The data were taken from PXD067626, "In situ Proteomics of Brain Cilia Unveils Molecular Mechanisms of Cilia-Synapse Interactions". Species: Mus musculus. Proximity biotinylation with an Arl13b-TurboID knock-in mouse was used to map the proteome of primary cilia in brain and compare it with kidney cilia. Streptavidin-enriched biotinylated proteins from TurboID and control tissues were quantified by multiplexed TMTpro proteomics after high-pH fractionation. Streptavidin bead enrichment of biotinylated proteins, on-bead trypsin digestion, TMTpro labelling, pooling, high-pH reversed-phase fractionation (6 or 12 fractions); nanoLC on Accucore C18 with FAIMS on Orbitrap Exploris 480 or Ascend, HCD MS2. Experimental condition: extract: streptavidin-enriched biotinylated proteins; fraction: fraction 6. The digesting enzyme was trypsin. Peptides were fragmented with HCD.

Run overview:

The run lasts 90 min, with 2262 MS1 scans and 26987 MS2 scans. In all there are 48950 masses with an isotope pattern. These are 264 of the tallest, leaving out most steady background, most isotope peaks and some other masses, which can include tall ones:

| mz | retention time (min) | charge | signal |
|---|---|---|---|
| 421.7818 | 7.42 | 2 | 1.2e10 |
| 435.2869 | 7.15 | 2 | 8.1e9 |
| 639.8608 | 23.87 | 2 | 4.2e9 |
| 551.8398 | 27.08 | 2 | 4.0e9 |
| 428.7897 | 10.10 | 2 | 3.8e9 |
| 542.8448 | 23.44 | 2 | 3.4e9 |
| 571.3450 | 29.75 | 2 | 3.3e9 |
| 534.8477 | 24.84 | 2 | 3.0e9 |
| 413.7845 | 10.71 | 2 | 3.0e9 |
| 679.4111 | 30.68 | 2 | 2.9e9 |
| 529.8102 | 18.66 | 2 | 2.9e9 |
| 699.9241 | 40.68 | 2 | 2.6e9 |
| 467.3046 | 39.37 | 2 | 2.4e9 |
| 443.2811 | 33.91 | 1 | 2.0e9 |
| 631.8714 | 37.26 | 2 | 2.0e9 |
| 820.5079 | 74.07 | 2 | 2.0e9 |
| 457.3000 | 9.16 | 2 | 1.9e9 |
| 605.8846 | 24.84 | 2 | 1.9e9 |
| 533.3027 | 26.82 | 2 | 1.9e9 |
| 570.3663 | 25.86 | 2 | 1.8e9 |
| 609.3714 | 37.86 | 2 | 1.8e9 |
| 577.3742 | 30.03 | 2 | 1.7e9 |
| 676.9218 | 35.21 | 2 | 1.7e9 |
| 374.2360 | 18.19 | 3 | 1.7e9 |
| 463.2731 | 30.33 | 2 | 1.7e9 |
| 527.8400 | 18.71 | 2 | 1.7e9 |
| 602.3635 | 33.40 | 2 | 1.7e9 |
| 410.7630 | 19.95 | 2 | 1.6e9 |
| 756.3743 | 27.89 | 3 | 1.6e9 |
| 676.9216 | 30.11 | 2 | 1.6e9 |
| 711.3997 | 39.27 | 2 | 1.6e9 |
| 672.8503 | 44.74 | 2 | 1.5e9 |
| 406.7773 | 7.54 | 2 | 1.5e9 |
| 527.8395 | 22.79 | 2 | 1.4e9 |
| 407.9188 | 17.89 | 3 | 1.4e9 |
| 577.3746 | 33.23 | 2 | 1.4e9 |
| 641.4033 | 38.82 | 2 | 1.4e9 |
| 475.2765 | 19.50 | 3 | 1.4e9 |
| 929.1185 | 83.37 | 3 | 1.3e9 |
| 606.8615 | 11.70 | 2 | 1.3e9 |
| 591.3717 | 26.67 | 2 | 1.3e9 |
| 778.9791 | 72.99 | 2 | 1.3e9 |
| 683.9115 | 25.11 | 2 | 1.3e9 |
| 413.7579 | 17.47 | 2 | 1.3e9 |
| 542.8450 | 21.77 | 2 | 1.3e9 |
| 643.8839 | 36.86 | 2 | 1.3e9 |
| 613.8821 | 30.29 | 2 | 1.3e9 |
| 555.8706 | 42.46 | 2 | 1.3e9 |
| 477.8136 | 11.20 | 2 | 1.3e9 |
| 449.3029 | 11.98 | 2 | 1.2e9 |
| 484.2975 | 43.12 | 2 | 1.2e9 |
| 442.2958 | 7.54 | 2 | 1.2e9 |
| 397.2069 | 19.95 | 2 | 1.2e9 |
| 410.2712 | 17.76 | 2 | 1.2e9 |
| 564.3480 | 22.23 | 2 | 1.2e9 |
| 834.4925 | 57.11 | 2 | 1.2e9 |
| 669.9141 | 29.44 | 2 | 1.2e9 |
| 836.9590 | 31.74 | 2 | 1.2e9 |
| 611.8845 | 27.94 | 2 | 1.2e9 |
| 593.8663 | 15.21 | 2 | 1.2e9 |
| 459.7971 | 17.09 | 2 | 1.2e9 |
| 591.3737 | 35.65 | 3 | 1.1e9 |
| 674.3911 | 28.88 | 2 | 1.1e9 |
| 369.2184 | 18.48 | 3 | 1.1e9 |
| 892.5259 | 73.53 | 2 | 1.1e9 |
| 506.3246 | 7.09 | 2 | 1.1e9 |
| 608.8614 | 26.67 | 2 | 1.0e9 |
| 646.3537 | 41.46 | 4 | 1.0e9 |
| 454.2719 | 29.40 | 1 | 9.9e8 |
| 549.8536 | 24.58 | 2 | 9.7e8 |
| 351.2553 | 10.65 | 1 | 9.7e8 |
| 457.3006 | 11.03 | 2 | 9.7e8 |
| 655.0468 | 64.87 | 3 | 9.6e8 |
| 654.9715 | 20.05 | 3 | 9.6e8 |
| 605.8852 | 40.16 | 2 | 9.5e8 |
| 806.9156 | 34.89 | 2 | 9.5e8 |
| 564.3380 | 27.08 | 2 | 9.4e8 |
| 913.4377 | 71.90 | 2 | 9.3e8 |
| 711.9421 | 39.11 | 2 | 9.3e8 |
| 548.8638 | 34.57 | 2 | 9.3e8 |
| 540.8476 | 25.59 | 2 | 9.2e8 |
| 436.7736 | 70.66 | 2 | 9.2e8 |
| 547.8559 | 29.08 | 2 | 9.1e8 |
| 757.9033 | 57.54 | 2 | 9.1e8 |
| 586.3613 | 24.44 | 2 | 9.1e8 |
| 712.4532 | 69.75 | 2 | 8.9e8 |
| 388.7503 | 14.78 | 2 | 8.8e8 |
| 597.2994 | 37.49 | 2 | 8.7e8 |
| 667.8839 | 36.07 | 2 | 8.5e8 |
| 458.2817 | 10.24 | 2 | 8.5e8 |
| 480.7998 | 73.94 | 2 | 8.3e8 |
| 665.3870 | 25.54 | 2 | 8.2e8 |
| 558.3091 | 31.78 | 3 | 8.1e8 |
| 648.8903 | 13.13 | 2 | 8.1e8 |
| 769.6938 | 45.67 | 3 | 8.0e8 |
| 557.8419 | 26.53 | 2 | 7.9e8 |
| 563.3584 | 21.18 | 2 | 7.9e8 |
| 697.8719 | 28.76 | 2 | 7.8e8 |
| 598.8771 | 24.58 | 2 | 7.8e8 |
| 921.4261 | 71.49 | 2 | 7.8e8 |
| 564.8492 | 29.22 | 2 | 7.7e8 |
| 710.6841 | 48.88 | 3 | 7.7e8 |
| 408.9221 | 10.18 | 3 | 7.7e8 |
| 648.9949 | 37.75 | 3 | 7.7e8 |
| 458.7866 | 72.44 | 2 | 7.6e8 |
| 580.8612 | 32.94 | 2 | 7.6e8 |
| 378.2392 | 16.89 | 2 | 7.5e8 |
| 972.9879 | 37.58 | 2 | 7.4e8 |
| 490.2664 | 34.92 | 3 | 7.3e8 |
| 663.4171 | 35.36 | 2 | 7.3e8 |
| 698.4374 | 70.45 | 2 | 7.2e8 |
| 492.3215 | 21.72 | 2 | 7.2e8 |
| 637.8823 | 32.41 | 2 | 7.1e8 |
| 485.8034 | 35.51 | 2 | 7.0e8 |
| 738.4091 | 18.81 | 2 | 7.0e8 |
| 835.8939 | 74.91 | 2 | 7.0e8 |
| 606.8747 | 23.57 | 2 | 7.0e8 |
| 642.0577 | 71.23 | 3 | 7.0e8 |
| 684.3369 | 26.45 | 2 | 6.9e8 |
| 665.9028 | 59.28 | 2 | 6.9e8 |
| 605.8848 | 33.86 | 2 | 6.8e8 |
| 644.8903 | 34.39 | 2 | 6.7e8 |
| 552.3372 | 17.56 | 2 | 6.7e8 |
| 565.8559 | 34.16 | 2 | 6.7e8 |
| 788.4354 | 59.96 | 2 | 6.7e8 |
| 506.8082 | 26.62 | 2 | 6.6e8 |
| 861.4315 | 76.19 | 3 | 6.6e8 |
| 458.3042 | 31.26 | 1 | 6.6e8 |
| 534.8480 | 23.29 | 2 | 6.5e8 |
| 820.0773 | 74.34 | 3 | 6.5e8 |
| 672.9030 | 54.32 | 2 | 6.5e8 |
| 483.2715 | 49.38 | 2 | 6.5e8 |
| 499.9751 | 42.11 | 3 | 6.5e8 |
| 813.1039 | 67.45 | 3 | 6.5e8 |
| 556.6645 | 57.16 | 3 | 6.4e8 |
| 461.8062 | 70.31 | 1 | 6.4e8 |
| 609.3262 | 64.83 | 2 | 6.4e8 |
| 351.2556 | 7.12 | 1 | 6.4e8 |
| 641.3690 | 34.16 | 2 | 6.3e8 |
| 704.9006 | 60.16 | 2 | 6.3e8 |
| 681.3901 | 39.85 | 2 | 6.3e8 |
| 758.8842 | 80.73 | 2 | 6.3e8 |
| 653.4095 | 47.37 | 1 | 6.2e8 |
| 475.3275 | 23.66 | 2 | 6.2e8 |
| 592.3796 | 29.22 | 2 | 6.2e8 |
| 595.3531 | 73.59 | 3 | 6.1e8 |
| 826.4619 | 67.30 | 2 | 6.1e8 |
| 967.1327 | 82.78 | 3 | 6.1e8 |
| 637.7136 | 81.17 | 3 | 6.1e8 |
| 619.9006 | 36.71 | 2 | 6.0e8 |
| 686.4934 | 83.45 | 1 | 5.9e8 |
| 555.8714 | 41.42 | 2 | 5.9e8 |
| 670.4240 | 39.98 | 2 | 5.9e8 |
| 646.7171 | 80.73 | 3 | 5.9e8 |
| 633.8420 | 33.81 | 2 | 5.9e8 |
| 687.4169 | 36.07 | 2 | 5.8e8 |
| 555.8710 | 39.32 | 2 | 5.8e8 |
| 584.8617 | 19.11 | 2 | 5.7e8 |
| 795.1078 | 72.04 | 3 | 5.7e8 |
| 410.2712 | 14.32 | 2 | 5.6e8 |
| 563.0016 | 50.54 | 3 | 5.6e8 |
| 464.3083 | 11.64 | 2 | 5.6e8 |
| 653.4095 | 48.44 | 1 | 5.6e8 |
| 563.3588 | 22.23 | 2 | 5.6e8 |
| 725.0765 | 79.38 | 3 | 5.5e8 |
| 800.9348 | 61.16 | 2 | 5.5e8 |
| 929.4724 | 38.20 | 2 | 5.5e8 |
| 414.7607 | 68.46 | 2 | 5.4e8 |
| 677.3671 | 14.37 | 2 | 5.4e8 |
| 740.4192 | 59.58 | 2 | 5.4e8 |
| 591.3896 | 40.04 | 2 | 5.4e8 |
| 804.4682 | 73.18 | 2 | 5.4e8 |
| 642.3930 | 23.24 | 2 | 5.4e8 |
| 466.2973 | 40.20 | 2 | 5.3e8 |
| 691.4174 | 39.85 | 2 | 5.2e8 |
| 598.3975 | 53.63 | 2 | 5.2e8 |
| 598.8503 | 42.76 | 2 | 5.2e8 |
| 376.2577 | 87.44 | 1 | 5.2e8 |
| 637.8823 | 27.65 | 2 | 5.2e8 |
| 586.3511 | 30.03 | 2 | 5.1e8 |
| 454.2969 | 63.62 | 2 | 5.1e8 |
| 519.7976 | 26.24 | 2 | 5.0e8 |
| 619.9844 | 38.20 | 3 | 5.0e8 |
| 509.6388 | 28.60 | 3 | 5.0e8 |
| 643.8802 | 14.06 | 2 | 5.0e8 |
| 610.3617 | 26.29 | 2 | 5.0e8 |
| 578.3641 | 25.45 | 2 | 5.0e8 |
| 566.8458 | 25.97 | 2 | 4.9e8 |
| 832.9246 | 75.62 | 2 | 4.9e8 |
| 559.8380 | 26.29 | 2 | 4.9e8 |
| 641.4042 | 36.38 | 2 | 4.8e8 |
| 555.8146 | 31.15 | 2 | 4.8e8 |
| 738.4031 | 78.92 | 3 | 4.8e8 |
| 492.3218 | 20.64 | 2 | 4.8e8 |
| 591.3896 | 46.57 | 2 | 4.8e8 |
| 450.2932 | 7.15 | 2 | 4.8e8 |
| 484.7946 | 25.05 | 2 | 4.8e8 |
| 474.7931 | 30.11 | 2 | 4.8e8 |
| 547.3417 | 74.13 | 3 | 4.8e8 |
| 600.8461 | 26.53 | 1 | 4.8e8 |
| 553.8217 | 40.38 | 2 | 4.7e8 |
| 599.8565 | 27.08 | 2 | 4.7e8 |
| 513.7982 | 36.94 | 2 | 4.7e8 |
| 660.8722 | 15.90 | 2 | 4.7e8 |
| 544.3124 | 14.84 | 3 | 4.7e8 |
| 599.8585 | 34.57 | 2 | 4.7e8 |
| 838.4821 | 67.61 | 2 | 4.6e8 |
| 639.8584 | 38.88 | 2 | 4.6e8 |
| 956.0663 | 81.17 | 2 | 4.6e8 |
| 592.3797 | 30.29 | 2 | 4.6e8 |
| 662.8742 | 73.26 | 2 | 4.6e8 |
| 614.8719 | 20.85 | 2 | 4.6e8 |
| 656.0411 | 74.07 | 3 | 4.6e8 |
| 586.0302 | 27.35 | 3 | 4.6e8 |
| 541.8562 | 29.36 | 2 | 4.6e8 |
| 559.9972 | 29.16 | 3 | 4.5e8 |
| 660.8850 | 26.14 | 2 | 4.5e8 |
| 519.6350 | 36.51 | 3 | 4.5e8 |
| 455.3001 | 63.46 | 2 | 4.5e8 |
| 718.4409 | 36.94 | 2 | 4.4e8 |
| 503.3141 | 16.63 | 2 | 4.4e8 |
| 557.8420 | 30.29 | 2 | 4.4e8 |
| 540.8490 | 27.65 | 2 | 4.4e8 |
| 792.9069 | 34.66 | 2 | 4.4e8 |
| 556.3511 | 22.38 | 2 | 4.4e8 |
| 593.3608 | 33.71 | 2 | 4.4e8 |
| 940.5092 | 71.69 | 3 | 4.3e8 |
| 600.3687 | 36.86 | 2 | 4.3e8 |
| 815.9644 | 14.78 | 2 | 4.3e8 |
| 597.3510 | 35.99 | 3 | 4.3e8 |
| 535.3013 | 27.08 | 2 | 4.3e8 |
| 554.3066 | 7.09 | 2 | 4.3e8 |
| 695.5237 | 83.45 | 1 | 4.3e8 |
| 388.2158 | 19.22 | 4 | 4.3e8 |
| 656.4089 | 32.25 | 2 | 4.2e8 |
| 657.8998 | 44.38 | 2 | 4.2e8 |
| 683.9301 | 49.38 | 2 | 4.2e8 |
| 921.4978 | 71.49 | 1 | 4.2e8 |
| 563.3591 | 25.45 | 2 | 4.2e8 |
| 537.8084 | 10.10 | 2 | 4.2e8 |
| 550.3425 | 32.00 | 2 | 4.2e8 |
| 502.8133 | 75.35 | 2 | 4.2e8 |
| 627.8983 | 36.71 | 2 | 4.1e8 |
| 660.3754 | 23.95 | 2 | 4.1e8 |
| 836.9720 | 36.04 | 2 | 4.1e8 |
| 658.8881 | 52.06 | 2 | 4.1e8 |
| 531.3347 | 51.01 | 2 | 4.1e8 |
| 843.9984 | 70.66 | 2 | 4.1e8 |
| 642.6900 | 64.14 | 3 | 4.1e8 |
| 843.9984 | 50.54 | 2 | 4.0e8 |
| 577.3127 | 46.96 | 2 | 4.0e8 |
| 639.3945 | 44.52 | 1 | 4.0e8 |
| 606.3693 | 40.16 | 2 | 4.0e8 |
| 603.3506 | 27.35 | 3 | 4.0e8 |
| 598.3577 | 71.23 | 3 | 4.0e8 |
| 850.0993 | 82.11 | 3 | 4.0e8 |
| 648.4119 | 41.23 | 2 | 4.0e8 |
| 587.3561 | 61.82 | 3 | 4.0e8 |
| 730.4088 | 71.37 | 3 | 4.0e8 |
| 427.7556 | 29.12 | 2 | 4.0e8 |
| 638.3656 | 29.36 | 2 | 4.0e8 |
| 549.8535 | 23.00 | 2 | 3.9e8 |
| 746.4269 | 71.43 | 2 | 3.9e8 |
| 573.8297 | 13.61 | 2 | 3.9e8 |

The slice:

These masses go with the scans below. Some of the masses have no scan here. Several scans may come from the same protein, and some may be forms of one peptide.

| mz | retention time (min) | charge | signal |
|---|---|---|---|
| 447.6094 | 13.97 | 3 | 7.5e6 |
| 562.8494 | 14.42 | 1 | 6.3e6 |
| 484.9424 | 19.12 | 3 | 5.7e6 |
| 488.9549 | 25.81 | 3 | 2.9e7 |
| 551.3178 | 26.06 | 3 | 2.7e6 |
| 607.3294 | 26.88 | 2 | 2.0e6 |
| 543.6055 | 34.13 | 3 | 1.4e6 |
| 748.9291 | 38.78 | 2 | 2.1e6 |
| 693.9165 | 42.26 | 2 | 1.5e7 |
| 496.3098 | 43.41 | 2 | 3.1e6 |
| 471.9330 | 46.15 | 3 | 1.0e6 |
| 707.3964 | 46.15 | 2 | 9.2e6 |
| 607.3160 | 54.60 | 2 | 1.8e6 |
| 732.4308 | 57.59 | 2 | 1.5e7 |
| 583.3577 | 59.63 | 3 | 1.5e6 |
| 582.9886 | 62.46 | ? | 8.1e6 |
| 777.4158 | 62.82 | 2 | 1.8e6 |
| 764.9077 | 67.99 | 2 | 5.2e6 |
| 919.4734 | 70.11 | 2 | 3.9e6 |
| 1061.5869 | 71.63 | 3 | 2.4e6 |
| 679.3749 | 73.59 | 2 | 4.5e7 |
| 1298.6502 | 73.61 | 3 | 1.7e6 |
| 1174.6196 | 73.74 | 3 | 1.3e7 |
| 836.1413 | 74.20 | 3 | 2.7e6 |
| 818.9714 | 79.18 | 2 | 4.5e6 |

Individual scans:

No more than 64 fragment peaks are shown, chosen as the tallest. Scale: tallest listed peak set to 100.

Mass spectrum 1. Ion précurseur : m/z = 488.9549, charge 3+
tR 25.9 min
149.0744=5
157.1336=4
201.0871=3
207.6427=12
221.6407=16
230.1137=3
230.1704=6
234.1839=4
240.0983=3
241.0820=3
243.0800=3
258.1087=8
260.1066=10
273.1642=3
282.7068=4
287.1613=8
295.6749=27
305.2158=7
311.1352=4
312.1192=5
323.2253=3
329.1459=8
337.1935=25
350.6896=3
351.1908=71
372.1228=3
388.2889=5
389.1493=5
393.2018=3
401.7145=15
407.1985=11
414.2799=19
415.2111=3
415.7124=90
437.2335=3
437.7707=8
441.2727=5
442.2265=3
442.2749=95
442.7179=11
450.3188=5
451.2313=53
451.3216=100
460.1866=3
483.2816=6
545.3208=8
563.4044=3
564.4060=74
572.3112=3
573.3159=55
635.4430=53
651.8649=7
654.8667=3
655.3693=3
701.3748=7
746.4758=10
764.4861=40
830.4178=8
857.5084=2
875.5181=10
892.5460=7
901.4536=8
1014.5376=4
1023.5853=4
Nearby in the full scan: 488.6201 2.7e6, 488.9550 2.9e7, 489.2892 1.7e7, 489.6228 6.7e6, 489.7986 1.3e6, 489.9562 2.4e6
Peptide call: (+304.21)-HMQEALK(+304.21) (confidence 0.99)
Protein: Microtubule-associated protein 1A (Map1a, Q9QYR6)
Peak labels:
201.0871  internal-EA
221.6407  b1++
230.1137  internal-QE-CO
240.0983  internal-QE-H2O
258.1087  internal-QE
260.1066  internal-MQ
282.7068  y2++
287.1613  b2++
305.2158  cleaved tag
311.1352  internal-QEA-H2O
329.1459  internal-QEA
351.1908  b3++
389.1493  internal-MQE
407.1985  b4-NH3++
414.2799  a1
415.7124  b4++
437.7707  y5-H2O++
442.2265  b5-H2O++
442.2749  b1
442.7179  b5-NH3++
451.2313  b5++
451.3216  y1
460.1866  internal-MQEA
483.2816  p-NH3+++
545.3208  a2
564.4060  y2
573.3159  b2
635.4430  y3
701.3748  b3
746.4758  y4-H2O
764.4861  y4
830.4178  b4
875.5181  y5-NH3
892.5460  y5
901.4536  b5
1014.5376  b6
1023.5853  y6

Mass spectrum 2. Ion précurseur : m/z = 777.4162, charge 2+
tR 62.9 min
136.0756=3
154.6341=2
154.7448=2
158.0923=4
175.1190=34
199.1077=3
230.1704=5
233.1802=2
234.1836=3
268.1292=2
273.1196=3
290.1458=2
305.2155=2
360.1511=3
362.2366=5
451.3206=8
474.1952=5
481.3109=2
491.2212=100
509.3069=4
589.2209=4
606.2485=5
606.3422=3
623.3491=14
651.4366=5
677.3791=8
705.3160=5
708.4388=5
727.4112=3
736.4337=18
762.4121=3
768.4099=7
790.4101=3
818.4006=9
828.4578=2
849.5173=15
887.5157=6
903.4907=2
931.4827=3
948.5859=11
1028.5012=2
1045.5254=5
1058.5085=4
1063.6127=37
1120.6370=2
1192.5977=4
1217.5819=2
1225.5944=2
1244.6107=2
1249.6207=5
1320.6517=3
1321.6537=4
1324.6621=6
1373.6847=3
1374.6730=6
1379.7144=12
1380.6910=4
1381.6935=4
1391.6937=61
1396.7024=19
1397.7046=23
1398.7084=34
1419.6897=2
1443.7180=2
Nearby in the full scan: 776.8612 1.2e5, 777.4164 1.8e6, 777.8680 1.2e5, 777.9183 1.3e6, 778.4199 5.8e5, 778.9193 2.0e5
Peptide call: (+304.21)-GFNILVDGGSDR (confidence 0.99)
Protein: Microtubule-associated protein 1A (Map1a, Q9QYR6)
Peak labels:
158.0923  y1-NH3
175.1190  y1
273.1196  y2-NH3
290.1458  y2
305.2155  cleaved tag
360.1511  y3-NH3
362.2366  b1
474.1952  y5-NH3
481.3109  a2
491.2212  y5
509.3069  b2
589.2209  y6-NH3
606.2485  y6
623.3491  b3
705.3160  y7
708.4388  a4
736.4337  b4
768.4099  p-H2O++
818.4006  y8
849.5173  b5
931.4827  y9
948.5859  b6
1028.5012  y10-NH3
1045.5254  y10
1063.6127  b7
1120.6370  b8
1192.5977  y11
1379.7144  b11

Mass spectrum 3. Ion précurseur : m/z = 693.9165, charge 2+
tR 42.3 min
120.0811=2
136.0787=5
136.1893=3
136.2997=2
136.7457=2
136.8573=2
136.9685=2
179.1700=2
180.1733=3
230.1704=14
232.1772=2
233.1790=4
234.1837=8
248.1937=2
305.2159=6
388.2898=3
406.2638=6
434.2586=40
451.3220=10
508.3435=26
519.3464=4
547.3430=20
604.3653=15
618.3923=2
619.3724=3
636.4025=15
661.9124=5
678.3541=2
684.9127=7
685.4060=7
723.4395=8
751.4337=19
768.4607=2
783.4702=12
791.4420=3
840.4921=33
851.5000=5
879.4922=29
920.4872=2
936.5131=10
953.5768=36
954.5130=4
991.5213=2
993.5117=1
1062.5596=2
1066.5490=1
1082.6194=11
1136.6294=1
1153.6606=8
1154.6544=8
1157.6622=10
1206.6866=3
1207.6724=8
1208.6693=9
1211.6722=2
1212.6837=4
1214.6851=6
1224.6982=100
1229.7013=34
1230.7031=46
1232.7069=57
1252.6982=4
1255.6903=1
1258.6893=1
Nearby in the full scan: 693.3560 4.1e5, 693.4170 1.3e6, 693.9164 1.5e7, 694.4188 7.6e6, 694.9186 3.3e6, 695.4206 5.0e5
Peptide call: (+304.21)-ELGFQGK(+304.21) (confidence 0.99)
Protein: Microtubule-associated protein 1A (Map1a, Q9QYR6)
Peak labels:
120.0811  imm F
305.2159  cleaved tag
406.2638  a1
434.2586  b1
451.3220  y1
508.3435  y2
519.3464  a2
547.3430  b2
604.3653  b3
618.3923  y3-H2O
619.3724  y3-NH3
636.4025  y3
684.9127  p-H2O++
685.4060  p-NH3++
723.4395  a4
751.4337  b4
783.4702  y4
840.4921  y5
851.5000  a5
879.4922  b5
936.5131  b6
953.5768  y6

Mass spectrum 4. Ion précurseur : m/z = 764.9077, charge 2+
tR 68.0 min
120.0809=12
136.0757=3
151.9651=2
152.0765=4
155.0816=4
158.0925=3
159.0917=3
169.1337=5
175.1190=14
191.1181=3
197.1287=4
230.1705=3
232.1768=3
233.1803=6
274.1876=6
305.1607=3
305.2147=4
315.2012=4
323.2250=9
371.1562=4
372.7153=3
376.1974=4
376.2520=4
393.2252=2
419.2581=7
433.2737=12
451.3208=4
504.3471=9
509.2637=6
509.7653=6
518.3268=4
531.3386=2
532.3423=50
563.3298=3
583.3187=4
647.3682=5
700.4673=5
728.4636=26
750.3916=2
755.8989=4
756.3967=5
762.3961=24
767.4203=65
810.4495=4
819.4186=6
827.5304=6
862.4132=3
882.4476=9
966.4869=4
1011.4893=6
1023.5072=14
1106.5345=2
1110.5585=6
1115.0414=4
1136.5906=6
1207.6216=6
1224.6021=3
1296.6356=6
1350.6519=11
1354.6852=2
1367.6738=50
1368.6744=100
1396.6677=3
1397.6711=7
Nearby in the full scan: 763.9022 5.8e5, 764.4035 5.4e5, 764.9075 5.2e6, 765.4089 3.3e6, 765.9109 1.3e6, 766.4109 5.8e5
Peptide call: (+304.21)-NVEDGFGIAFR (confidence 0.99)
Protein: Zinc finger FYVE domain-containing protein 26 (Zfyve26, Q5DU37)
Peak labels:
120.0809  imm F
158.0925  y1-NH3
175.1190  y1
305.1607  y2-NH3
305.2147  cleaved tag
376.1974  y3-NH3
393.2252  y3
419.2581  b1
518.3268  b2
563.3298  y5
647.3682  b3
750.3916  y7-NH3
755.8989  p-H2O++
756.3967  p-NH3++
762.3961  b4
767.4203  y7
819.4186  b5
882.4476  y8
966.4869  b6
1011.4893  y9
1023.5072  b7
1110.5585  y10
1136.5906  b8
1207.6216  b9
1354.6852  b10

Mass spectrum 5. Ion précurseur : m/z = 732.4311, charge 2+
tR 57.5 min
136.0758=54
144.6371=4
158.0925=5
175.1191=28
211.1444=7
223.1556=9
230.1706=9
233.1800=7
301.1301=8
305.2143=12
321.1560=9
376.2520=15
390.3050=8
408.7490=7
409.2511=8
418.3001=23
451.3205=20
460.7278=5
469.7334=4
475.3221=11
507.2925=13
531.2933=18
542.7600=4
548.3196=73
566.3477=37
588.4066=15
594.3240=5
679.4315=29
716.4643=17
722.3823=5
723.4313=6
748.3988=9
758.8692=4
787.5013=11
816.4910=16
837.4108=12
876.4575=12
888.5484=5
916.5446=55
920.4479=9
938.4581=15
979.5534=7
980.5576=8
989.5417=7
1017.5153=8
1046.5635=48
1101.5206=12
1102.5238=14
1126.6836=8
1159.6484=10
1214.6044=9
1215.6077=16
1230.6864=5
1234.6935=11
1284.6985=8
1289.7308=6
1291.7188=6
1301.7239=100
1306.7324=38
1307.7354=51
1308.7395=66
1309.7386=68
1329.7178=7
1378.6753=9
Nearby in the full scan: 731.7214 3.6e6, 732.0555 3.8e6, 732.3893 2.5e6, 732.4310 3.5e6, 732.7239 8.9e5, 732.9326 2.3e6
Peptide call: (+304.21)-LGIQAEPLYR (confidence 0.99)
Protein: Microtubule-associated protein 1A (Map1a, Q9QYR6)
Peak labels:
136.0758  imm Y
158.0925  y1-NH3
175.1191  y1
305.2143  cleaved tag
321.1560  y2-NH3
390.3050  a1
418.3001  b1
475.3221  b2
531.2933  y4-NH3
548.3196  y4
588.4066  b3
716.4643  b4
723.4313  p-H2O++
748.3988  y6
787.5013  b5
876.4575  y7
888.5484  a6
916.5446  b6
989.5417  y8
1046.5635  y9
1126.6836  b8

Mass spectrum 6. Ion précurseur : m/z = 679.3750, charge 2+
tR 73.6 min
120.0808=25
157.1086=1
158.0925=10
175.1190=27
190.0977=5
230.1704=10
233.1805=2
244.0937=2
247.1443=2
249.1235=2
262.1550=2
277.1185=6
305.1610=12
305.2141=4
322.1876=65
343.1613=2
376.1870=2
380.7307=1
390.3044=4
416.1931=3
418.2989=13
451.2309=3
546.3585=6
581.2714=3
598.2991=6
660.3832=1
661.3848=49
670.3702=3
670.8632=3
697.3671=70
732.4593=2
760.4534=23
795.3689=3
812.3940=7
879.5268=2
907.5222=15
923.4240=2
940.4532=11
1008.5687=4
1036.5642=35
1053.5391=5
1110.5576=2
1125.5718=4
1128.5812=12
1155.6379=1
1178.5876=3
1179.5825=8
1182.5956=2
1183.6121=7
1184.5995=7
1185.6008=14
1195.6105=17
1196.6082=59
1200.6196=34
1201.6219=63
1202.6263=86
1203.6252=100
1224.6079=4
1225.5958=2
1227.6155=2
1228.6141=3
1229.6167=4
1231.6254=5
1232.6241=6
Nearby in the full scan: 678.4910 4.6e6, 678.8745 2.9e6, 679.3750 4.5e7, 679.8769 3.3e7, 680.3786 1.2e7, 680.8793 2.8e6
Peptide call: (+304.21)-LQDVFEFR (confidence 0.99)
Protein: Bromodomain-containing protein 2 (Brd2, Q7JJ13)
Peak labels:
120.0808  imm F
157.1086  y1-H2O
158.0925  y1-NH3
175.1190  y1
244.0937  internal-QD
247.1443  internal-VF
249.1235  internal-FE-CO
277.1185  internal-FE
305.1610  y2-NH3
305.2141  cleaved tag
322.1876  y2
343.1613  internal-QDV
376.1870  internal-VFE
390.3044  a1
418.2989  b1
451.2309  y3
546.3585  b2
581.2714  y4-NH3
598.2991  y4
661.3848  b3
670.3702  p-H2O++
670.8632  p-NH3++
697.3671  y5
732.4593  a4
760.4534  b4
795.3689  y6-NH3
812.3940  y6
879.5268  a5
907.5222  b5
923.4240  y7-NH3
940.4532  y7
1008.5687  a6
1036.5642  b6

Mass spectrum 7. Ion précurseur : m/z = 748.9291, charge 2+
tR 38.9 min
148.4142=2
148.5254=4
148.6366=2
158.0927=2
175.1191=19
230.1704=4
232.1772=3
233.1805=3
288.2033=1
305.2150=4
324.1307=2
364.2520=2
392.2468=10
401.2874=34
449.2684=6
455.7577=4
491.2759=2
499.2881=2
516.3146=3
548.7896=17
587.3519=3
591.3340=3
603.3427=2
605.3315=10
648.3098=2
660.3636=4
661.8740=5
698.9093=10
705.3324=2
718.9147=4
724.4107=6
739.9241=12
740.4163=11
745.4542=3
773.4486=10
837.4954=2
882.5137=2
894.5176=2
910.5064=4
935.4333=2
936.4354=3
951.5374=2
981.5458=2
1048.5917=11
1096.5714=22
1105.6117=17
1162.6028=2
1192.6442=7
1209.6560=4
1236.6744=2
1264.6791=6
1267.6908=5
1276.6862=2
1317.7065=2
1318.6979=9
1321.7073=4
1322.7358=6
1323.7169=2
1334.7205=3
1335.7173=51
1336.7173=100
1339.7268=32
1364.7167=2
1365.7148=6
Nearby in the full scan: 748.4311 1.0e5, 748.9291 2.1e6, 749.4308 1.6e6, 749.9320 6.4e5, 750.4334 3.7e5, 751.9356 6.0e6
Peptide call: (+304.21)-SGPGGLHADLLR (confidence 0.99)
Protein: Succinate-semialdehyde dehydrogenase, mitochondrial (Aldh5a1, Q8BWF0)
Peak labels:
158.0927  y1-NH3
175.1191  y1
288.2033  y2
305.2150  cleaved tag
324.1307  internal-HAD
364.2520  a1
392.2468  b1
401.2874  y3
449.2684  b2
455.7577  b7++
491.2759  b8++
499.2881  y4-NH3
516.3146  y4
548.7896  b9++
587.3519  y5
603.3427  b4
605.3315  b10++
660.3636  b5
661.8740  b11++
724.4107  y6
739.9241  p-H2O++
740.4163  p-NH3++
745.4542  a6
773.4486  b6
837.4954  y7
882.5137  a7
894.5176  y8
910.5064  b7
951.5374  y9
981.5458  b8
1048.5917  y10
1096.5714  b9
1105.6117  y11
1209.6560  b10
1322.7358  b11

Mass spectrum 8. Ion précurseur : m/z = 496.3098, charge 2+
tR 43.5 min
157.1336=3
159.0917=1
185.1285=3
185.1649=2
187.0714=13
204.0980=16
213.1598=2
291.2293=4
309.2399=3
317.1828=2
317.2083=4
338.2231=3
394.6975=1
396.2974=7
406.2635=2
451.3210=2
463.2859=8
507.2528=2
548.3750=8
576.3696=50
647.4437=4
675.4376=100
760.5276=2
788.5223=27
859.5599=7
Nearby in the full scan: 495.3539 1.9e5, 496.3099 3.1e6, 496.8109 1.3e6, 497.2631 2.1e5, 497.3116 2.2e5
Peptide call: (+304.21)-TGIVLAN (confidence 0.99)
Protein: Microtubule-associated protein 1A (Map1a, Q9QYR6)
Peak labels:
157.1336  internal-LA-CO
185.1285  internal-LA
185.1649  internal-IV-CO
187.0714  y2-NH3
204.0980  y2
213.1598  internal-IV
317.1828  y3
406.2635  b1
463.2859  b2
548.3750  a3
576.3696  b3
647.4437  a4
675.4376  b4
760.5276  a5
788.5223  b5
859.5599  b6

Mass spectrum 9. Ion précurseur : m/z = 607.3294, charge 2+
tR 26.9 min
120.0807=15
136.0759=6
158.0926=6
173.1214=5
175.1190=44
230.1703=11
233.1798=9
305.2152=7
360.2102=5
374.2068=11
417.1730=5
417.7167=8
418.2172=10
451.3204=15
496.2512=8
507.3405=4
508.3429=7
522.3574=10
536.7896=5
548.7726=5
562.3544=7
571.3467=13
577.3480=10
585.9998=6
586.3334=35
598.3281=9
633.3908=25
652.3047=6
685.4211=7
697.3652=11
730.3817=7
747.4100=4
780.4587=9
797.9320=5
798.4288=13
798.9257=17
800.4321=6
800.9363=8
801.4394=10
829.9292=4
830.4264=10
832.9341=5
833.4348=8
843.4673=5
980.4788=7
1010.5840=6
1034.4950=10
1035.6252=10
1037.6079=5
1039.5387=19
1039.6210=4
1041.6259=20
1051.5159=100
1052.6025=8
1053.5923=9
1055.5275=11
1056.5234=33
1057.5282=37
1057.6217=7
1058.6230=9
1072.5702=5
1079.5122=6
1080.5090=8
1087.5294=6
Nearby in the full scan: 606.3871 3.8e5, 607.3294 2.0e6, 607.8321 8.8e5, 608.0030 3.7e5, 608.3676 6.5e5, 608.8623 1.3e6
Peptide call: (+304.21)-GSLAFSGDR (confidence 0.95)
Protein: Microtubule-associated protein 1A (Map1a, Q9QYR6)
Peak labels:
120.0807  imm F
158.0926  y1-NH3
175.1190  y1
305.2152  cleaved tag
417.1730  y4-NH3
562.3544  b3
598.3281  p-H2O++
633.3908  b4
652.3047  y6
780.4587  b5
1039.5387  b8

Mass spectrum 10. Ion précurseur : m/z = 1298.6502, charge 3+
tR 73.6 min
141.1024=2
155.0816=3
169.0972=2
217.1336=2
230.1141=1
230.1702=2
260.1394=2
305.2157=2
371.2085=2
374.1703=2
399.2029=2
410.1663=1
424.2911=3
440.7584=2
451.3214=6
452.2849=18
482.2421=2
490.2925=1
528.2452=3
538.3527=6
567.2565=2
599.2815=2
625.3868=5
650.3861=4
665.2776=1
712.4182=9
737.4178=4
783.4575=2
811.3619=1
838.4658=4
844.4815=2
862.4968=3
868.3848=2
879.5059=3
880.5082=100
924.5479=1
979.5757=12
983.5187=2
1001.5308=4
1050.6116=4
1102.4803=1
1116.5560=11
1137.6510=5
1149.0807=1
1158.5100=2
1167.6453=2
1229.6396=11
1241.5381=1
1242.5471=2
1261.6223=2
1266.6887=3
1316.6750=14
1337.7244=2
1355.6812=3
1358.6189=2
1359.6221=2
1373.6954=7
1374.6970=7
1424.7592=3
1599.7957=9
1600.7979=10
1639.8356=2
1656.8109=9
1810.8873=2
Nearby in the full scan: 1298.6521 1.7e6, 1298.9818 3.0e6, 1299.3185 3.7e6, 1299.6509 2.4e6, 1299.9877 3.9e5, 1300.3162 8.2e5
Peptide call: (+304.21)-FPTSTYDLSGPEGPGPFEASQSAESAVPASSSK(+304.21) (confidence 0.99)
Protein: Microtubule-associated protein 1A (Map1a, Q9QYR6)
Peak labels:
141.1024  internal-PA-CO
155.0816  internal-GP
169.0972  internal-PA
305.2157  cleaved tag
374.1703  internal-PFE
399.2029  internal-PGPF
424.2911  a1
440.7584  y6++
451.3214  y1
452.2849  b1
490.2925  y7++
528.2452  internal-PGPFE
538.3527  y2
599.2815  internal-PGPFEA
625.3868  y3
650.3861  b3
665.2776  internal-PTSTYD
712.4182  y4
737.4178  b4
783.4575  y5
838.4658  b5
862.4968  y6-H2O
880.5082  y6
979.5757  y7
983.5187  b6-H2O
1001.5308  b6
1050.6116  y8
1116.5560  b7
1137.6510  y9
1229.6396  b8
1266.6887  y10
1316.6750  b9
1337.7244  y11
1355.6812  b10-H2O
1373.6954  b10
1374.6970  b10 13C
1424.7592  y12
1599.7957  b12
1600.7979  b12 13C
1656.8109  b13
1810.8873  b15

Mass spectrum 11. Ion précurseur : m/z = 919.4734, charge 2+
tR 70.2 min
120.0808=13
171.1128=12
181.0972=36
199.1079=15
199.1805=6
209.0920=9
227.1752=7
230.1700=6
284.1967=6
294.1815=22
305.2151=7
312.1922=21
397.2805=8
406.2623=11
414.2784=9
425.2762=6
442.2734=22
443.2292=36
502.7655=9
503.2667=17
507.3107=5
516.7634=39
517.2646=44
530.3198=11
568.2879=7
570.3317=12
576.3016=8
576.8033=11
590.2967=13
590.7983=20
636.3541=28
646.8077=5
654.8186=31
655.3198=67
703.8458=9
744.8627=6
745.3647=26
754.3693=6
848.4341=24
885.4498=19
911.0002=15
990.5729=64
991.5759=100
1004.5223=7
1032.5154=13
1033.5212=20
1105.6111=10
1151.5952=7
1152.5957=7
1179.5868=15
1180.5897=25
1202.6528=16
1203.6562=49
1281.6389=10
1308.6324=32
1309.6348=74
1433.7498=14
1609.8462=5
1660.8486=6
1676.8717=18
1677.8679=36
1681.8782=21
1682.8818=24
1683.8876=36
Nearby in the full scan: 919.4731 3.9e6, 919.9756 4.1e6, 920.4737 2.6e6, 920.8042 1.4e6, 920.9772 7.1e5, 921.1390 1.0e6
Peptide call: (+304.21)-HQSGGNFFEPTLLS (confidence 0.75)
Protein: Succinate-semialdehyde dehydrogenase, mitochondrial (Aldh5a1, Q8BWF0), if the peptide is right
Peak labels:
120.0808  imm F
294.1815  internal-PTL-H2O
305.2151  cleaved tag
312.1922  internal-PTL
414.2784  a1
425.2762  internal-PTLL
442.2734  b1
516.7634  b7++
517.2646  b7++ 13C
530.3198  y5
570.3317  b2
590.2967  b8++
654.8186  b9++
744.8627  b11-H2O++
885.4498  b6
1004.5223  a7
1032.5154  b7
1151.5952  a8
1152.5957  a8 13C
1179.5868  b8
1308.6324  b9

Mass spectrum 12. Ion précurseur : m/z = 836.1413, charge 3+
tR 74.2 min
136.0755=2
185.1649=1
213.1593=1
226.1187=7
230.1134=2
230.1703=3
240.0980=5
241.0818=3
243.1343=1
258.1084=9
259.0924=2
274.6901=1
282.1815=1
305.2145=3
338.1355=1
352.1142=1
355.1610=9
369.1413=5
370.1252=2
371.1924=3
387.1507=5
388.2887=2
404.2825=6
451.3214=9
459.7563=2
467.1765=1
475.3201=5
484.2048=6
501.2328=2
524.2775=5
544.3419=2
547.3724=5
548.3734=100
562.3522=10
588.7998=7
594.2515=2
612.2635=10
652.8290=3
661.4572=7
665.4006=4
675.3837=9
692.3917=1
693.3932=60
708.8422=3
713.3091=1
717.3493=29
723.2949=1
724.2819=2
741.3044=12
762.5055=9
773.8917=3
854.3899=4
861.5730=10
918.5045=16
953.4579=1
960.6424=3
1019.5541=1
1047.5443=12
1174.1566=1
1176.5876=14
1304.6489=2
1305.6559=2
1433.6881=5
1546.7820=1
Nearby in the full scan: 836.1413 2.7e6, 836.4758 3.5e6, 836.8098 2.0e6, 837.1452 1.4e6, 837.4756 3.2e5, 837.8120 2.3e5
Peptide call: (+304.21)-VASMPQEEQELVVTIPK(+304.21) (confidence 0.99)
Protein: Bromodomain-containing protein 2 (Brd2, Q7JJ13)
Peak labels:
185.1649  internal-LV-CO
213.1593  internal-LV
226.1187  internal-PQ
230.1134  internal-QE-CO
240.0980  internal-QE-H2O
241.0818  internal-EE-H2O
243.1343  internal-EL
258.1084  internal-QE
259.0924  internal-EE
274.6901  y2++
305.2145  cleaved tag
355.1610  internal-PQE
369.1413  internal-QEE-H2O
371.1924  internal-QEL
387.1507  internal-QEE
404.2825  b1
451.3214  y1
475.3201  b2
484.2048  internal-PQEE
544.3419  b3-H2O
548.3734  y2
562.3522  b3
612.2635  internal-PQEEQ
661.4572  y3
665.4006  a4
675.3837  b4-H2O
693.3932  b4
741.3044  internal-PQEEQE
762.5055  y4
861.5730  y5
918.5045  b6
960.6424  y6
1019.5541  a7
1047.5443  b7
1176.5876  b8
1304.6489  b9
1305.6559  b9 13C
1433.6881  b10
1546.7820  b11

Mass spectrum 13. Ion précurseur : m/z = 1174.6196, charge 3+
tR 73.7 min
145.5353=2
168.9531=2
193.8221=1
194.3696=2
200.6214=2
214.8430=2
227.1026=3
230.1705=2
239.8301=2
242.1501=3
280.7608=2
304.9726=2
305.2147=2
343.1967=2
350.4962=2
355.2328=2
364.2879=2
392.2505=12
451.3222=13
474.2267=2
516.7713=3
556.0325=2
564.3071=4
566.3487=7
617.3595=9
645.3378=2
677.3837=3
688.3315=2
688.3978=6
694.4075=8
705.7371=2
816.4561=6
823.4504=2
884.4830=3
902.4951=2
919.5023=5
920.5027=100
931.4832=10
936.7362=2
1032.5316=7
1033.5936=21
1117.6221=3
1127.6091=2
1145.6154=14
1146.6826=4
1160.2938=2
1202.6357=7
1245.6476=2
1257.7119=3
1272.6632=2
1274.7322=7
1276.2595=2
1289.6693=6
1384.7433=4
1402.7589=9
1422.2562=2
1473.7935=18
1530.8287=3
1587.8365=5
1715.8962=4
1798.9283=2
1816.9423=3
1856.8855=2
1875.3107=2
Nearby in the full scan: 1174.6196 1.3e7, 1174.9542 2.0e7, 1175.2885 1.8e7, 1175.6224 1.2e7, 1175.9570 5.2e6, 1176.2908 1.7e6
Peptide call: (+304.21)-SPQAQDTLGSLAGGQTGC(+57.02)TIQLLPEQDK(+304.21) (confidence 0.99)
Protein: Microtubule-associated protein 1A (Map1a, Q9QYR6)
Peak labels:
227.1026  internal-PE
242.1501  internal-IQ
305.2147  cleaved tag
343.1967  internal-TIQ
355.2328  internal-IQL
392.2505  b1
451.3222  y1
566.3487  y2
617.3595  b3
677.3837  y3-NH3
688.3978  b4
694.4075  y3
816.4561  b5
823.4504  y4
902.4951  y5-H2O
920.5027  y5
931.4832  b6
1032.5316  b7
1033.5936  y6
1117.6221  a8
1127.6091  b8-H2O
1145.6154  b8
1146.6826  y7
1202.6357  b9
1257.7119  y8-NH3
1274.7322  y8
1289.6693  b10
1384.7433  b11-H2O
1402.7589  b11
1473.7935  b12
1587.8365  b14
1715.8962  b15
1798.9283  b16-H2O
1816.9423  b16

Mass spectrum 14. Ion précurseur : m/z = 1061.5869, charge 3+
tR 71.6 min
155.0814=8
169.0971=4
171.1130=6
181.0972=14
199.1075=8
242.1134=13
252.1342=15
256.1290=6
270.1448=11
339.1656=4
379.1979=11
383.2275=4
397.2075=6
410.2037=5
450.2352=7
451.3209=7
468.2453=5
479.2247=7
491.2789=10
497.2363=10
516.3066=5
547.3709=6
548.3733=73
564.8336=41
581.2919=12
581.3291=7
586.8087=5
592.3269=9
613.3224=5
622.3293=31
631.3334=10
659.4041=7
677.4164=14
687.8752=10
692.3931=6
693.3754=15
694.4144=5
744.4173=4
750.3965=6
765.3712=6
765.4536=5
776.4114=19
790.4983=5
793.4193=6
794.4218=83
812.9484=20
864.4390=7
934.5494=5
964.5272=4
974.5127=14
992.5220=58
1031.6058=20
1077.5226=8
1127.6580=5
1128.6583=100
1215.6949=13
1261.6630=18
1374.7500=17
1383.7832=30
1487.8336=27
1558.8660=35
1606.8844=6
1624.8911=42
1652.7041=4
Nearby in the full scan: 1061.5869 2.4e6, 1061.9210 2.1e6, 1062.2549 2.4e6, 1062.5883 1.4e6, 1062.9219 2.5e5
Peptide call: (+304.21)-ADTTTPTPTAILAPGSPASPPGSLEPK(+304.21) (confidence 0.99)
Protein: Bromodomain-containing protein 2 (Brd2, Q7JJ13)
Peak labels:
155.0814  internal-PG
169.0971  internal-AP
171.1130  internal-TP-CO
181.0972  internal-TP-H2O
199.1075  internal-TP
242.1134  internal-PGS
252.1342  internal-PPG
256.1290  internal-SPA
270.1448  internal-PTA
339.1656  internal-PGSP
383.2275  internal-PTAI
397.2075  internal-TPTP
410.2037  internal-PGSPA
450.2352  internal-PASPP
451.3209  y1
468.2453  internal-PTPTA
491.2789  b2
497.2363  internal-PGSPAS
516.3066  y7++
548.3733  y2
564.8336  y8++
581.2919  internal-PPGSLE
581.3291  internal-PTPTAI
592.3269  b3
659.4041  y3-H2O
677.4164  y3
692.3931  y11++
693.3754  b4
776.4114  b5-H2O
790.4983  y4
794.4218  b5
812.9484  y14++
934.5494  y6
964.5272  a7
974.5127  b7-H2O
992.5220  b7
1031.6058  y7
1128.6583  y8
1215.6949  y9
1261.6630  b10
1374.7500  b11
1383.7832  y11
1487.8336  b12
1558.8660  b13
1606.8844  y14-H2O
1624.8911  y14

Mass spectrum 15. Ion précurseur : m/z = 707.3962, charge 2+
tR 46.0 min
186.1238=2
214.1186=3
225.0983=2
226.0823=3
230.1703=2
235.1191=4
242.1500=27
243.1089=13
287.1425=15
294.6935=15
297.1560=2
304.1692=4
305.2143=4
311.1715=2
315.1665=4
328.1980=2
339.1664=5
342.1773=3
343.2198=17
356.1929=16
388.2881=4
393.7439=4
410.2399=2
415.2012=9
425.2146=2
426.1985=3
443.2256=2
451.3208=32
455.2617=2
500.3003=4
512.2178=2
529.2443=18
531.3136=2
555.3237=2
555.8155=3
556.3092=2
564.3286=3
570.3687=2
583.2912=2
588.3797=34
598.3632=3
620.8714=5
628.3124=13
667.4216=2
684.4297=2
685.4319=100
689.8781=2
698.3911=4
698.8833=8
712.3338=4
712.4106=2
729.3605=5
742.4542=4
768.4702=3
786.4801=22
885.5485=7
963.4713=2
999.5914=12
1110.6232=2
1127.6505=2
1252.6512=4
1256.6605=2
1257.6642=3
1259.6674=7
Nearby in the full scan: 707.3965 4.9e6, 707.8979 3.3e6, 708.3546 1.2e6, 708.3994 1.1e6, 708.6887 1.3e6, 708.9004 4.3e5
Peptide call: (+42.01)-MLQNVTPHK(+304.21) (confidence 0.99)
Protein: Bromodomain-containing protein 2 (Brd2, Q7JJ13)
Peak labels:
186.1238  internal-NV-CO
214.1186  internal-NV
235.1191  internal-PH
242.1500  internal-LQ
243.1089  internal-QN
287.1425  b2
297.1560  internal-NVT-H2O
305.2143  cleaved tag
315.1665  internal-NVT
342.1773  internal-QNV
356.1929  internal-LQN
393.7439  y4++
415.2012  b3
443.2256  internal-QNVT
451.3208  y1
455.2617  internal-LQNV
500.3003  y6++
512.2178  b4-NH3
529.2443  b4
555.3237  y7-H2O++
555.8155  y7-NH3++
564.3286  y7++
570.3687  y2-H2O
588.3797  y2
620.8714  y8++
628.3124  b5
667.4216  y3-H2O
685.4319  y3
698.3911  p-H2O++
698.8833  p-NH3++
712.3338  b6-NH3
729.3605  b6
768.4702  y4-H2O
786.4801  y4
885.5485  y5
963.4713  b8
999.5914  y6
1110.6232  y7-NH3
1127.6505  y7

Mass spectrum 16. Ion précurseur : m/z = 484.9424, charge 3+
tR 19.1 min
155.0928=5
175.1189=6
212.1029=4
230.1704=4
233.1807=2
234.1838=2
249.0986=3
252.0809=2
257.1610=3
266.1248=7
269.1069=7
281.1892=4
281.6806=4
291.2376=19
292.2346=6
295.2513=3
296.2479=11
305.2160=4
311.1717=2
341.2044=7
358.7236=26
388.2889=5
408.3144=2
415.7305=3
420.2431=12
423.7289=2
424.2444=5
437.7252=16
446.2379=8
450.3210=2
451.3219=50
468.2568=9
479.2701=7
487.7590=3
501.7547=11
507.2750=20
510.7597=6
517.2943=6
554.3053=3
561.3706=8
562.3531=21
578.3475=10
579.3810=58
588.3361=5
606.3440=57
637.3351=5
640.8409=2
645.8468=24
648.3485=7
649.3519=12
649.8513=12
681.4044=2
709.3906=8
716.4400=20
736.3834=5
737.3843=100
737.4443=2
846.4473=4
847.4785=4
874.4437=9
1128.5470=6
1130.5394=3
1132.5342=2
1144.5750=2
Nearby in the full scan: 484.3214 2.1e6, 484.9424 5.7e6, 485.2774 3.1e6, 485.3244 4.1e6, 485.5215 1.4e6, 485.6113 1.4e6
Peptide call: (+304.21)-DSVMHQK(+304.21) (confidence 0.99)
Protein: Microtubule-associated protein 1A (Map1a, Q9QYR6)
Peak labels:
266.1248  internal-HQ
269.1069  internal-MH
281.6806  y2-NH3++
305.2160  cleaved tag
358.7236  y3++
415.7305  y4-NH3++
420.2431  b1
424.2444  y4++
437.7252  b5++
451.3219  y1
479.2701  p-NH3+++
501.7547  b6++
507.2750  b2
517.2943  y6++
561.3706  y2-H2O
562.3531  y2-NH3
578.3475  a3
579.3810  y2
588.3361  b3-H2O
606.3440  b3
709.3906  a4
716.4400  y3
737.3843  b4
846.4473  a5
847.4785  y4
874.4437  b5

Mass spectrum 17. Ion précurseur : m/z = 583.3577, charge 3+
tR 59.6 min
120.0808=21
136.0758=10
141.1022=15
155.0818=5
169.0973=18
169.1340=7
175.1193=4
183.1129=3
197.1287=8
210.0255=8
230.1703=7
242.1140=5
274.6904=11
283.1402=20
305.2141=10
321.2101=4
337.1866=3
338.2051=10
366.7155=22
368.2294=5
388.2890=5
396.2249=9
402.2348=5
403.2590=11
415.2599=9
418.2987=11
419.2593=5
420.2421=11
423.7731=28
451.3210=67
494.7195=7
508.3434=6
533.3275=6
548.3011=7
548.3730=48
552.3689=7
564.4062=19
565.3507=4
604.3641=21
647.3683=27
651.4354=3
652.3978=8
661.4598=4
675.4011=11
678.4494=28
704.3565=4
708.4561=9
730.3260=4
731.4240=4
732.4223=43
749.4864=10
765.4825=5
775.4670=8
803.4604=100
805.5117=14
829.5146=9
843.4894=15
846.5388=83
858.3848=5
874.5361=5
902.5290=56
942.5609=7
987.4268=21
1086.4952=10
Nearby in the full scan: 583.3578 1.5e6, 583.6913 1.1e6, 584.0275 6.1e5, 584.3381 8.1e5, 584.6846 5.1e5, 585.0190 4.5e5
Peptide call: (+304.21)-DLAAGAVPANLK(+304.21) (confidence 0.99)
Protein: Microtubule-associated protein 1A (Map1a, Q9QYR6)
Peak labels:
141.1022  internal-PA-CO
169.0973  internal-PA
169.1340  internal-VP-CO
197.1287  internal-VP
283.1402  internal-PAN
305.2141  cleaved tag
396.2249  internal-PANL
415.2599  y5-NH3++
420.2421  b1
423.7731  y5++
451.3210  y1
533.3275  b2
564.4062  y2
604.3641  b3
675.4011  b4
678.4494  y3
732.4223  b5
749.4864  y4
775.4670  a6
803.4604  b6
829.5146  y5-NH3
846.5388  y5
874.5361  p++
902.5290  b7

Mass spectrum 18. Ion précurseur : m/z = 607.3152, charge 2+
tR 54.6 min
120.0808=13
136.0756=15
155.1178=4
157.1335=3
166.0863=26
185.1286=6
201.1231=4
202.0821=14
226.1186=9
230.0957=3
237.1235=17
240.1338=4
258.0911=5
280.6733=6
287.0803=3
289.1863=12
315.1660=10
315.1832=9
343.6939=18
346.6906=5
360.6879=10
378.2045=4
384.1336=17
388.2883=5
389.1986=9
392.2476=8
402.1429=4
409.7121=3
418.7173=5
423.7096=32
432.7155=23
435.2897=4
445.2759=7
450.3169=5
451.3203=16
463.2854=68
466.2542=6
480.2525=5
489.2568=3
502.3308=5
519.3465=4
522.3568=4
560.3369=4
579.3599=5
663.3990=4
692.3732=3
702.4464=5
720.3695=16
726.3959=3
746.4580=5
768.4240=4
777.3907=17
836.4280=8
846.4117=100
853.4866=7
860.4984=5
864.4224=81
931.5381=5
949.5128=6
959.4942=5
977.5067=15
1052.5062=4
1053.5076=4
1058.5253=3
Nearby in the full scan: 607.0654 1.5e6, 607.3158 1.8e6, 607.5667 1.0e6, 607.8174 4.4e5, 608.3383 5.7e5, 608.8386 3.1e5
Peptide call: (+304.21)-SAPC(+57.02)GSLAF (confidence 0.99)
Protein: Microtubule-associated protein 1A (Map1a, Q9QYR6)
Peak labels:
120.0808  imm F
157.1335  internal-LA-CO
166.0863  y1
185.1286  internal-LA
201.1231  internal-SL
230.0957  internal-PC(+57.02)-CO
237.1235  y2
258.0911  internal-PC(+57.02)
392.2476  b1
402.1429  internal-PC(+57.02)GS
435.2897  a2
445.2759  b2-H2O
463.2854  b2
560.3369  b3
692.3732  a4
720.3695  b4
777.3907  b5
836.4280  a6
846.4117  b6-H2O
864.4224  b6
949.5128  a7
959.4942  b7-H2O
977.5067  b7

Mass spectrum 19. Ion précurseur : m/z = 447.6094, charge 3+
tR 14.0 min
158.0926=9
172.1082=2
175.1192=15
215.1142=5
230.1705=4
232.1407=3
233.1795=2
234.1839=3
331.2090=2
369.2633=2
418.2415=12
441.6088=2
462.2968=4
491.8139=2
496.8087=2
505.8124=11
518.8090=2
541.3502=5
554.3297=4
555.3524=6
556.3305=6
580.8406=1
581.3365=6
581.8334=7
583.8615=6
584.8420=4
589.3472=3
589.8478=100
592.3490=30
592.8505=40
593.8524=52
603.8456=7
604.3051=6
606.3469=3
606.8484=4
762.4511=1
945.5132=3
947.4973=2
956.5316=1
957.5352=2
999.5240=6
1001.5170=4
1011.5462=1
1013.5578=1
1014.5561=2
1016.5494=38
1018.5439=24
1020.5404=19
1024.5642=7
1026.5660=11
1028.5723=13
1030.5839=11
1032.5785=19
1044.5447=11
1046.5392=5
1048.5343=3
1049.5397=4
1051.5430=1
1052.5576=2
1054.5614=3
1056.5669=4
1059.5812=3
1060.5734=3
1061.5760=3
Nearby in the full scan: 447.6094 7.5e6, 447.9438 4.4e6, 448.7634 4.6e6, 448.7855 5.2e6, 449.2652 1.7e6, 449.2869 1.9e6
Peptide call: (+304.21)-K(+304.21)GESVGR (confidence 0.90)
Protein: Microtubule-associated protein 1A (Map1a, Q9QYR6)
Peak labels:
158.0926  y1-NH3
175.1192  y1
215.1142  y2-NH3
232.1407  y2
331.2090  y3
369.2633  b1++
418.2415  y4
441.6088  p-H2O+++
462.2968  b3++
496.8087  b4-H2O++
505.8124  b4++
555.3524  b5++
583.8615  b6++
604.3051  y6

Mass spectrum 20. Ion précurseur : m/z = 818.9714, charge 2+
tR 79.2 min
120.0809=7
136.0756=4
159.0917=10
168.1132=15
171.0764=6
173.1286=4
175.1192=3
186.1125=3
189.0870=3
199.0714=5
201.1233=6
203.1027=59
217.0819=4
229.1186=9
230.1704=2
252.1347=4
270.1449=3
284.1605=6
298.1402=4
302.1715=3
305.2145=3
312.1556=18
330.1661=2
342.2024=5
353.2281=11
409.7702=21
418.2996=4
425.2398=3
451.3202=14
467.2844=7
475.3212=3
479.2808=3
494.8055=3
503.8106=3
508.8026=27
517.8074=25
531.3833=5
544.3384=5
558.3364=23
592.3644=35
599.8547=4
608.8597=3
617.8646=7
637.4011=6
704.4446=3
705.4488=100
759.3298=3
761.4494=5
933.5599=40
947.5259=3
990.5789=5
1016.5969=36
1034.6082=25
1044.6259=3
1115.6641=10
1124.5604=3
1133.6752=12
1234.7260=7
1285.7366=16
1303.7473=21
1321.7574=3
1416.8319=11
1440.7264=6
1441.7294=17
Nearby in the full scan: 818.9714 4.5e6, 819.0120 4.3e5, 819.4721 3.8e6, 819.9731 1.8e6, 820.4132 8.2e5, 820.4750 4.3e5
Peptide call: (+304.21)-SSLLLDTVTSIPS (confidence 0.99)
Protein: Microtubule-associated protein 1A (Map1a, Q9QYR6)
Peak labels:
171.0764  internal-TS-H2O
173.1286  internal-SL-CO
189.0870  internal-TS
199.0714  internal-DT-H2O
201.1233  internal-SL
203.1027  y2
217.0819  internal-DT
229.1186  internal-LD
284.1605  internal-TVT-H2O
302.1715  internal-TVT
305.2145  cleaved tag
312.1556  internal-LDT-H2O
330.1661  internal-LDT
342.2024  internal-LLD
479.2808  b2
592.3644  b3
705.4488  b4
933.5599  b6
1016.5969  b7-H2O
1034.6082  b7
1115.6641  b8-H2O
1133.6752  b8
1234.7260  b9
1303.7473  b10-H2O
1321.7574  b10
1416.8319  b11-H2O

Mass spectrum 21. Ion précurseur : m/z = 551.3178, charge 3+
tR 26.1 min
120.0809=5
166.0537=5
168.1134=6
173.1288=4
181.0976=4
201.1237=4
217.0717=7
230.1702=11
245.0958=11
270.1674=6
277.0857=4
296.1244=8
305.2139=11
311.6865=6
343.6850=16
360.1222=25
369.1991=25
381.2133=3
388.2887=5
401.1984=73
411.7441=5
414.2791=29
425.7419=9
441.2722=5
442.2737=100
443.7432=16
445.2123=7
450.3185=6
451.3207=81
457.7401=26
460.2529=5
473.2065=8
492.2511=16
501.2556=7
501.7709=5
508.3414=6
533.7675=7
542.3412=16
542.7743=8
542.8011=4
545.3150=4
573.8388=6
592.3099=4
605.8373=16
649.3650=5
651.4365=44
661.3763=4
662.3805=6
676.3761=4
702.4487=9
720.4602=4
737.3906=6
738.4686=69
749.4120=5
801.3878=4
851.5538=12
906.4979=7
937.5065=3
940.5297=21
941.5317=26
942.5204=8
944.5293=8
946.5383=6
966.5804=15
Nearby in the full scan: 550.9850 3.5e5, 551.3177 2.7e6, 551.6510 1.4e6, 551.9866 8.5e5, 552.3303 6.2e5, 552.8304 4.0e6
Peptide call: (+304.21)-HPM(+15.99)DLSTVK(+304.21) (confidence 0.95)
Protein: Bromodomain-containing protein 2 (Brd2, Q7JJ13) (or a close relative)
Peak labels:
173.1288  internal-LS-CO
201.1237  internal-LS
245.0958  internal-PM(+15.99)
270.1674  b2++
305.2139  cleaved tag
343.6850  b3++
360.1222  internal-PM(+15.99)D
401.1984  b4++
414.2791  a1
442.2737  b1
451.3207  y1
457.7401  b5++
473.2065  internal-PM(+15.99)DL
492.2511  b6-H2O++
501.2556  b6++
542.7743  b7-H2O++
545.3150  p-H2O+++
573.8388  y8-CH4SO++
592.3099  b8-H2O++
605.8373  y8++
651.4365  y3
720.4602  y4-H2O
737.3906  b4-CH4SO
738.4686  y4
801.3878  b4
851.5538  y5
937.5065  b6-CH4SO
966.5804  y6

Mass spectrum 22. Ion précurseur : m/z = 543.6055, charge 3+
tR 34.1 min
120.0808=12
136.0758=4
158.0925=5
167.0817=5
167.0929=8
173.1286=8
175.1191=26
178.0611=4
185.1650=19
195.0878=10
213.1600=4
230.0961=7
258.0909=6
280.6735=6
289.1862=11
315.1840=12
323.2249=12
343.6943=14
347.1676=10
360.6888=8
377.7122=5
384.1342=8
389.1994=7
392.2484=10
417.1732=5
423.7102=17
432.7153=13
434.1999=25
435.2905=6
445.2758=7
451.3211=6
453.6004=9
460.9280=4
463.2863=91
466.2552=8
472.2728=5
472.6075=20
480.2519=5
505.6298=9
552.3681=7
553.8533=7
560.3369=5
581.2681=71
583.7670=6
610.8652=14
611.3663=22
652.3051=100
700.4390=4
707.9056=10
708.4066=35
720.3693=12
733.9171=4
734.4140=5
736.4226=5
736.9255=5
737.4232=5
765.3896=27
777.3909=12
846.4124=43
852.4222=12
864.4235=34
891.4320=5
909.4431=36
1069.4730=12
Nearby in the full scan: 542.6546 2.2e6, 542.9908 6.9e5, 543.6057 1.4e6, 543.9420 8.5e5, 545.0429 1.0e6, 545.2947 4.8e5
Compared with scan 18, this peptide measures about 415.18 Da heavier. The peaks in common include that scan's b1, b2, b3, b4, b5 and b6. Shifted by that mass: that scan's y1 to 581.2681 (y5 here), y2 to 652.3051 (y6 here).
Peptide call: (+304.21)-SAPC(+57.02)GSLAFSGDR (confidence 0.99)
Protein: Microtubule-associated protein 1A (Map1a, Q9QYR6)
Peak labels:
120.0808  imm F
158.0925  y1-NH3
175.1191  y1
230.0961  internal-PC(+57.02)-CO
258.0909  internal-PC(+57.02)
347.1676  y3
392.2484  b1
417.1732  y4-NH3
434.1999  y4
435.2905  a2
445.2758  b2-H2O
463.2863  b2
560.3369  b3
581.2681  y5
583.7670  y11++
652.3051  y6
720.3693  b4
765.3896  y7
777.3909  b5
846.4124  b6-H2O
852.4222  y8
864.4235  b6
891.4320  y9-H2O
909.4431  y9
1069.4730  y10

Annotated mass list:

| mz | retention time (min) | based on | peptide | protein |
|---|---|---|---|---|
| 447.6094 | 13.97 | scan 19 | (+304.21)-K(+304.21)GESVGR | Map1a |
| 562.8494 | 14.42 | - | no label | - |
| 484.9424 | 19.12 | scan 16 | (+304.21)-DSVMHQK(+304.21) | Map1a |
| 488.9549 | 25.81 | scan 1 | (+304.21)-HMQEALK(+304.21) | Map1a |
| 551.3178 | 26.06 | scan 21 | (+304.21)-HPM(+15.99)DLSTVK(+304.21) | Brd2 (or a close relative) |
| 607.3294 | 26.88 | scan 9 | (+304.21)-GSLAFSGDR | Map1a |
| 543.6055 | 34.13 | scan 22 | (+304.21)-SAPC(+57.02)GSLAFSGDR | Map1a |
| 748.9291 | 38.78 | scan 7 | (+304.21)-SGPGGLHADLLR | Aldh5a1 |
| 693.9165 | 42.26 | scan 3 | (+304.21)-ELGFQGK(+304.21) | Map1a |
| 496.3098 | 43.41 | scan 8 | (+304.21)-TGIVLAN | Map1a |
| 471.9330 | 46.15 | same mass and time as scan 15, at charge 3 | (+42.01)-MLQNVTPHK(+304.21) | Brd2 |
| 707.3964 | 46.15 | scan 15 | (+42.01)-MLQNVTPHK(+304.21) | Brd2 |
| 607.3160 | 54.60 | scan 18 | (+304.21)-SAPC(+57.02)GSLAF | Map1a |
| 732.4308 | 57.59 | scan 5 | (+304.21)-LGIQAEPLYR | Map1a |
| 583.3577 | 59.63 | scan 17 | (+304.21)-DLAAGAVPANLK(+304.21) | Map1a |
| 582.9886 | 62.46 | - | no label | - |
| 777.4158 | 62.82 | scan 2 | (+304.21)-GFNILVDGGSDR | Map1a |
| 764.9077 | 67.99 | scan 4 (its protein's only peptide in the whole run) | (+304.21)-NVEDGFGIAFR | Zfyve26 (rests on one peptide) |
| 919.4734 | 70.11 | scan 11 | (+304.21)-HQSGGNFFEPTLLS (uncertain) | Aldh5a1, if the peptide is right |
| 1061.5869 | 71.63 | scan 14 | (+304.21)-ADTTTPTPTAILAPGSPASPPGSLEPK(+304.21) | Brd2 |
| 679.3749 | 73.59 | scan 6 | (+304.21)-LQDVFEFR | Brd2 |
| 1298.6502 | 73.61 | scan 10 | (+304.21)-FPTSTYDLSGPEGPGPFEASQSAESAVPASSSK(+304.21) | Map1a |
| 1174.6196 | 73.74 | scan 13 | (+304.21)-SPQAQDTLGSLAGGQTGC(+57.02)TIQLLPEQDK(+304.21) | Map1a |
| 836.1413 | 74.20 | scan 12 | (+304.21)-VASMPQEEQELVVTIPK(+304.21) | Brd2 |
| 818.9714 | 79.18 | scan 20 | (+304.21)-SSLLLDTVTSIPS | Map1a |

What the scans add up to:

- Scans 1, 2, 3, 5, 8, 9, 10, 13, 16, 17, 18, 19, 20 and 22: 14 peptides of Microtubule-associated protein 1A (Map1a, Q9QYR6). These scans cover residues 57-68, 169-178, 227-233, 298-309, 683-689, 702-708, 767-799, 864-876, 923-929, 1062-1089, 1369-1375 and 2162-2174 of its 2776 residues.
- Scans 6, 12, 14, 15 and 21: 5 peptides of Bromodomain-containing protein 2 (Brd2, Q7JJ13). These scans cover residues 1-9, 176-192, 282-308, 391-399 and 441-448 of its 798 residues. 1 of the peptides could also come from a close relative.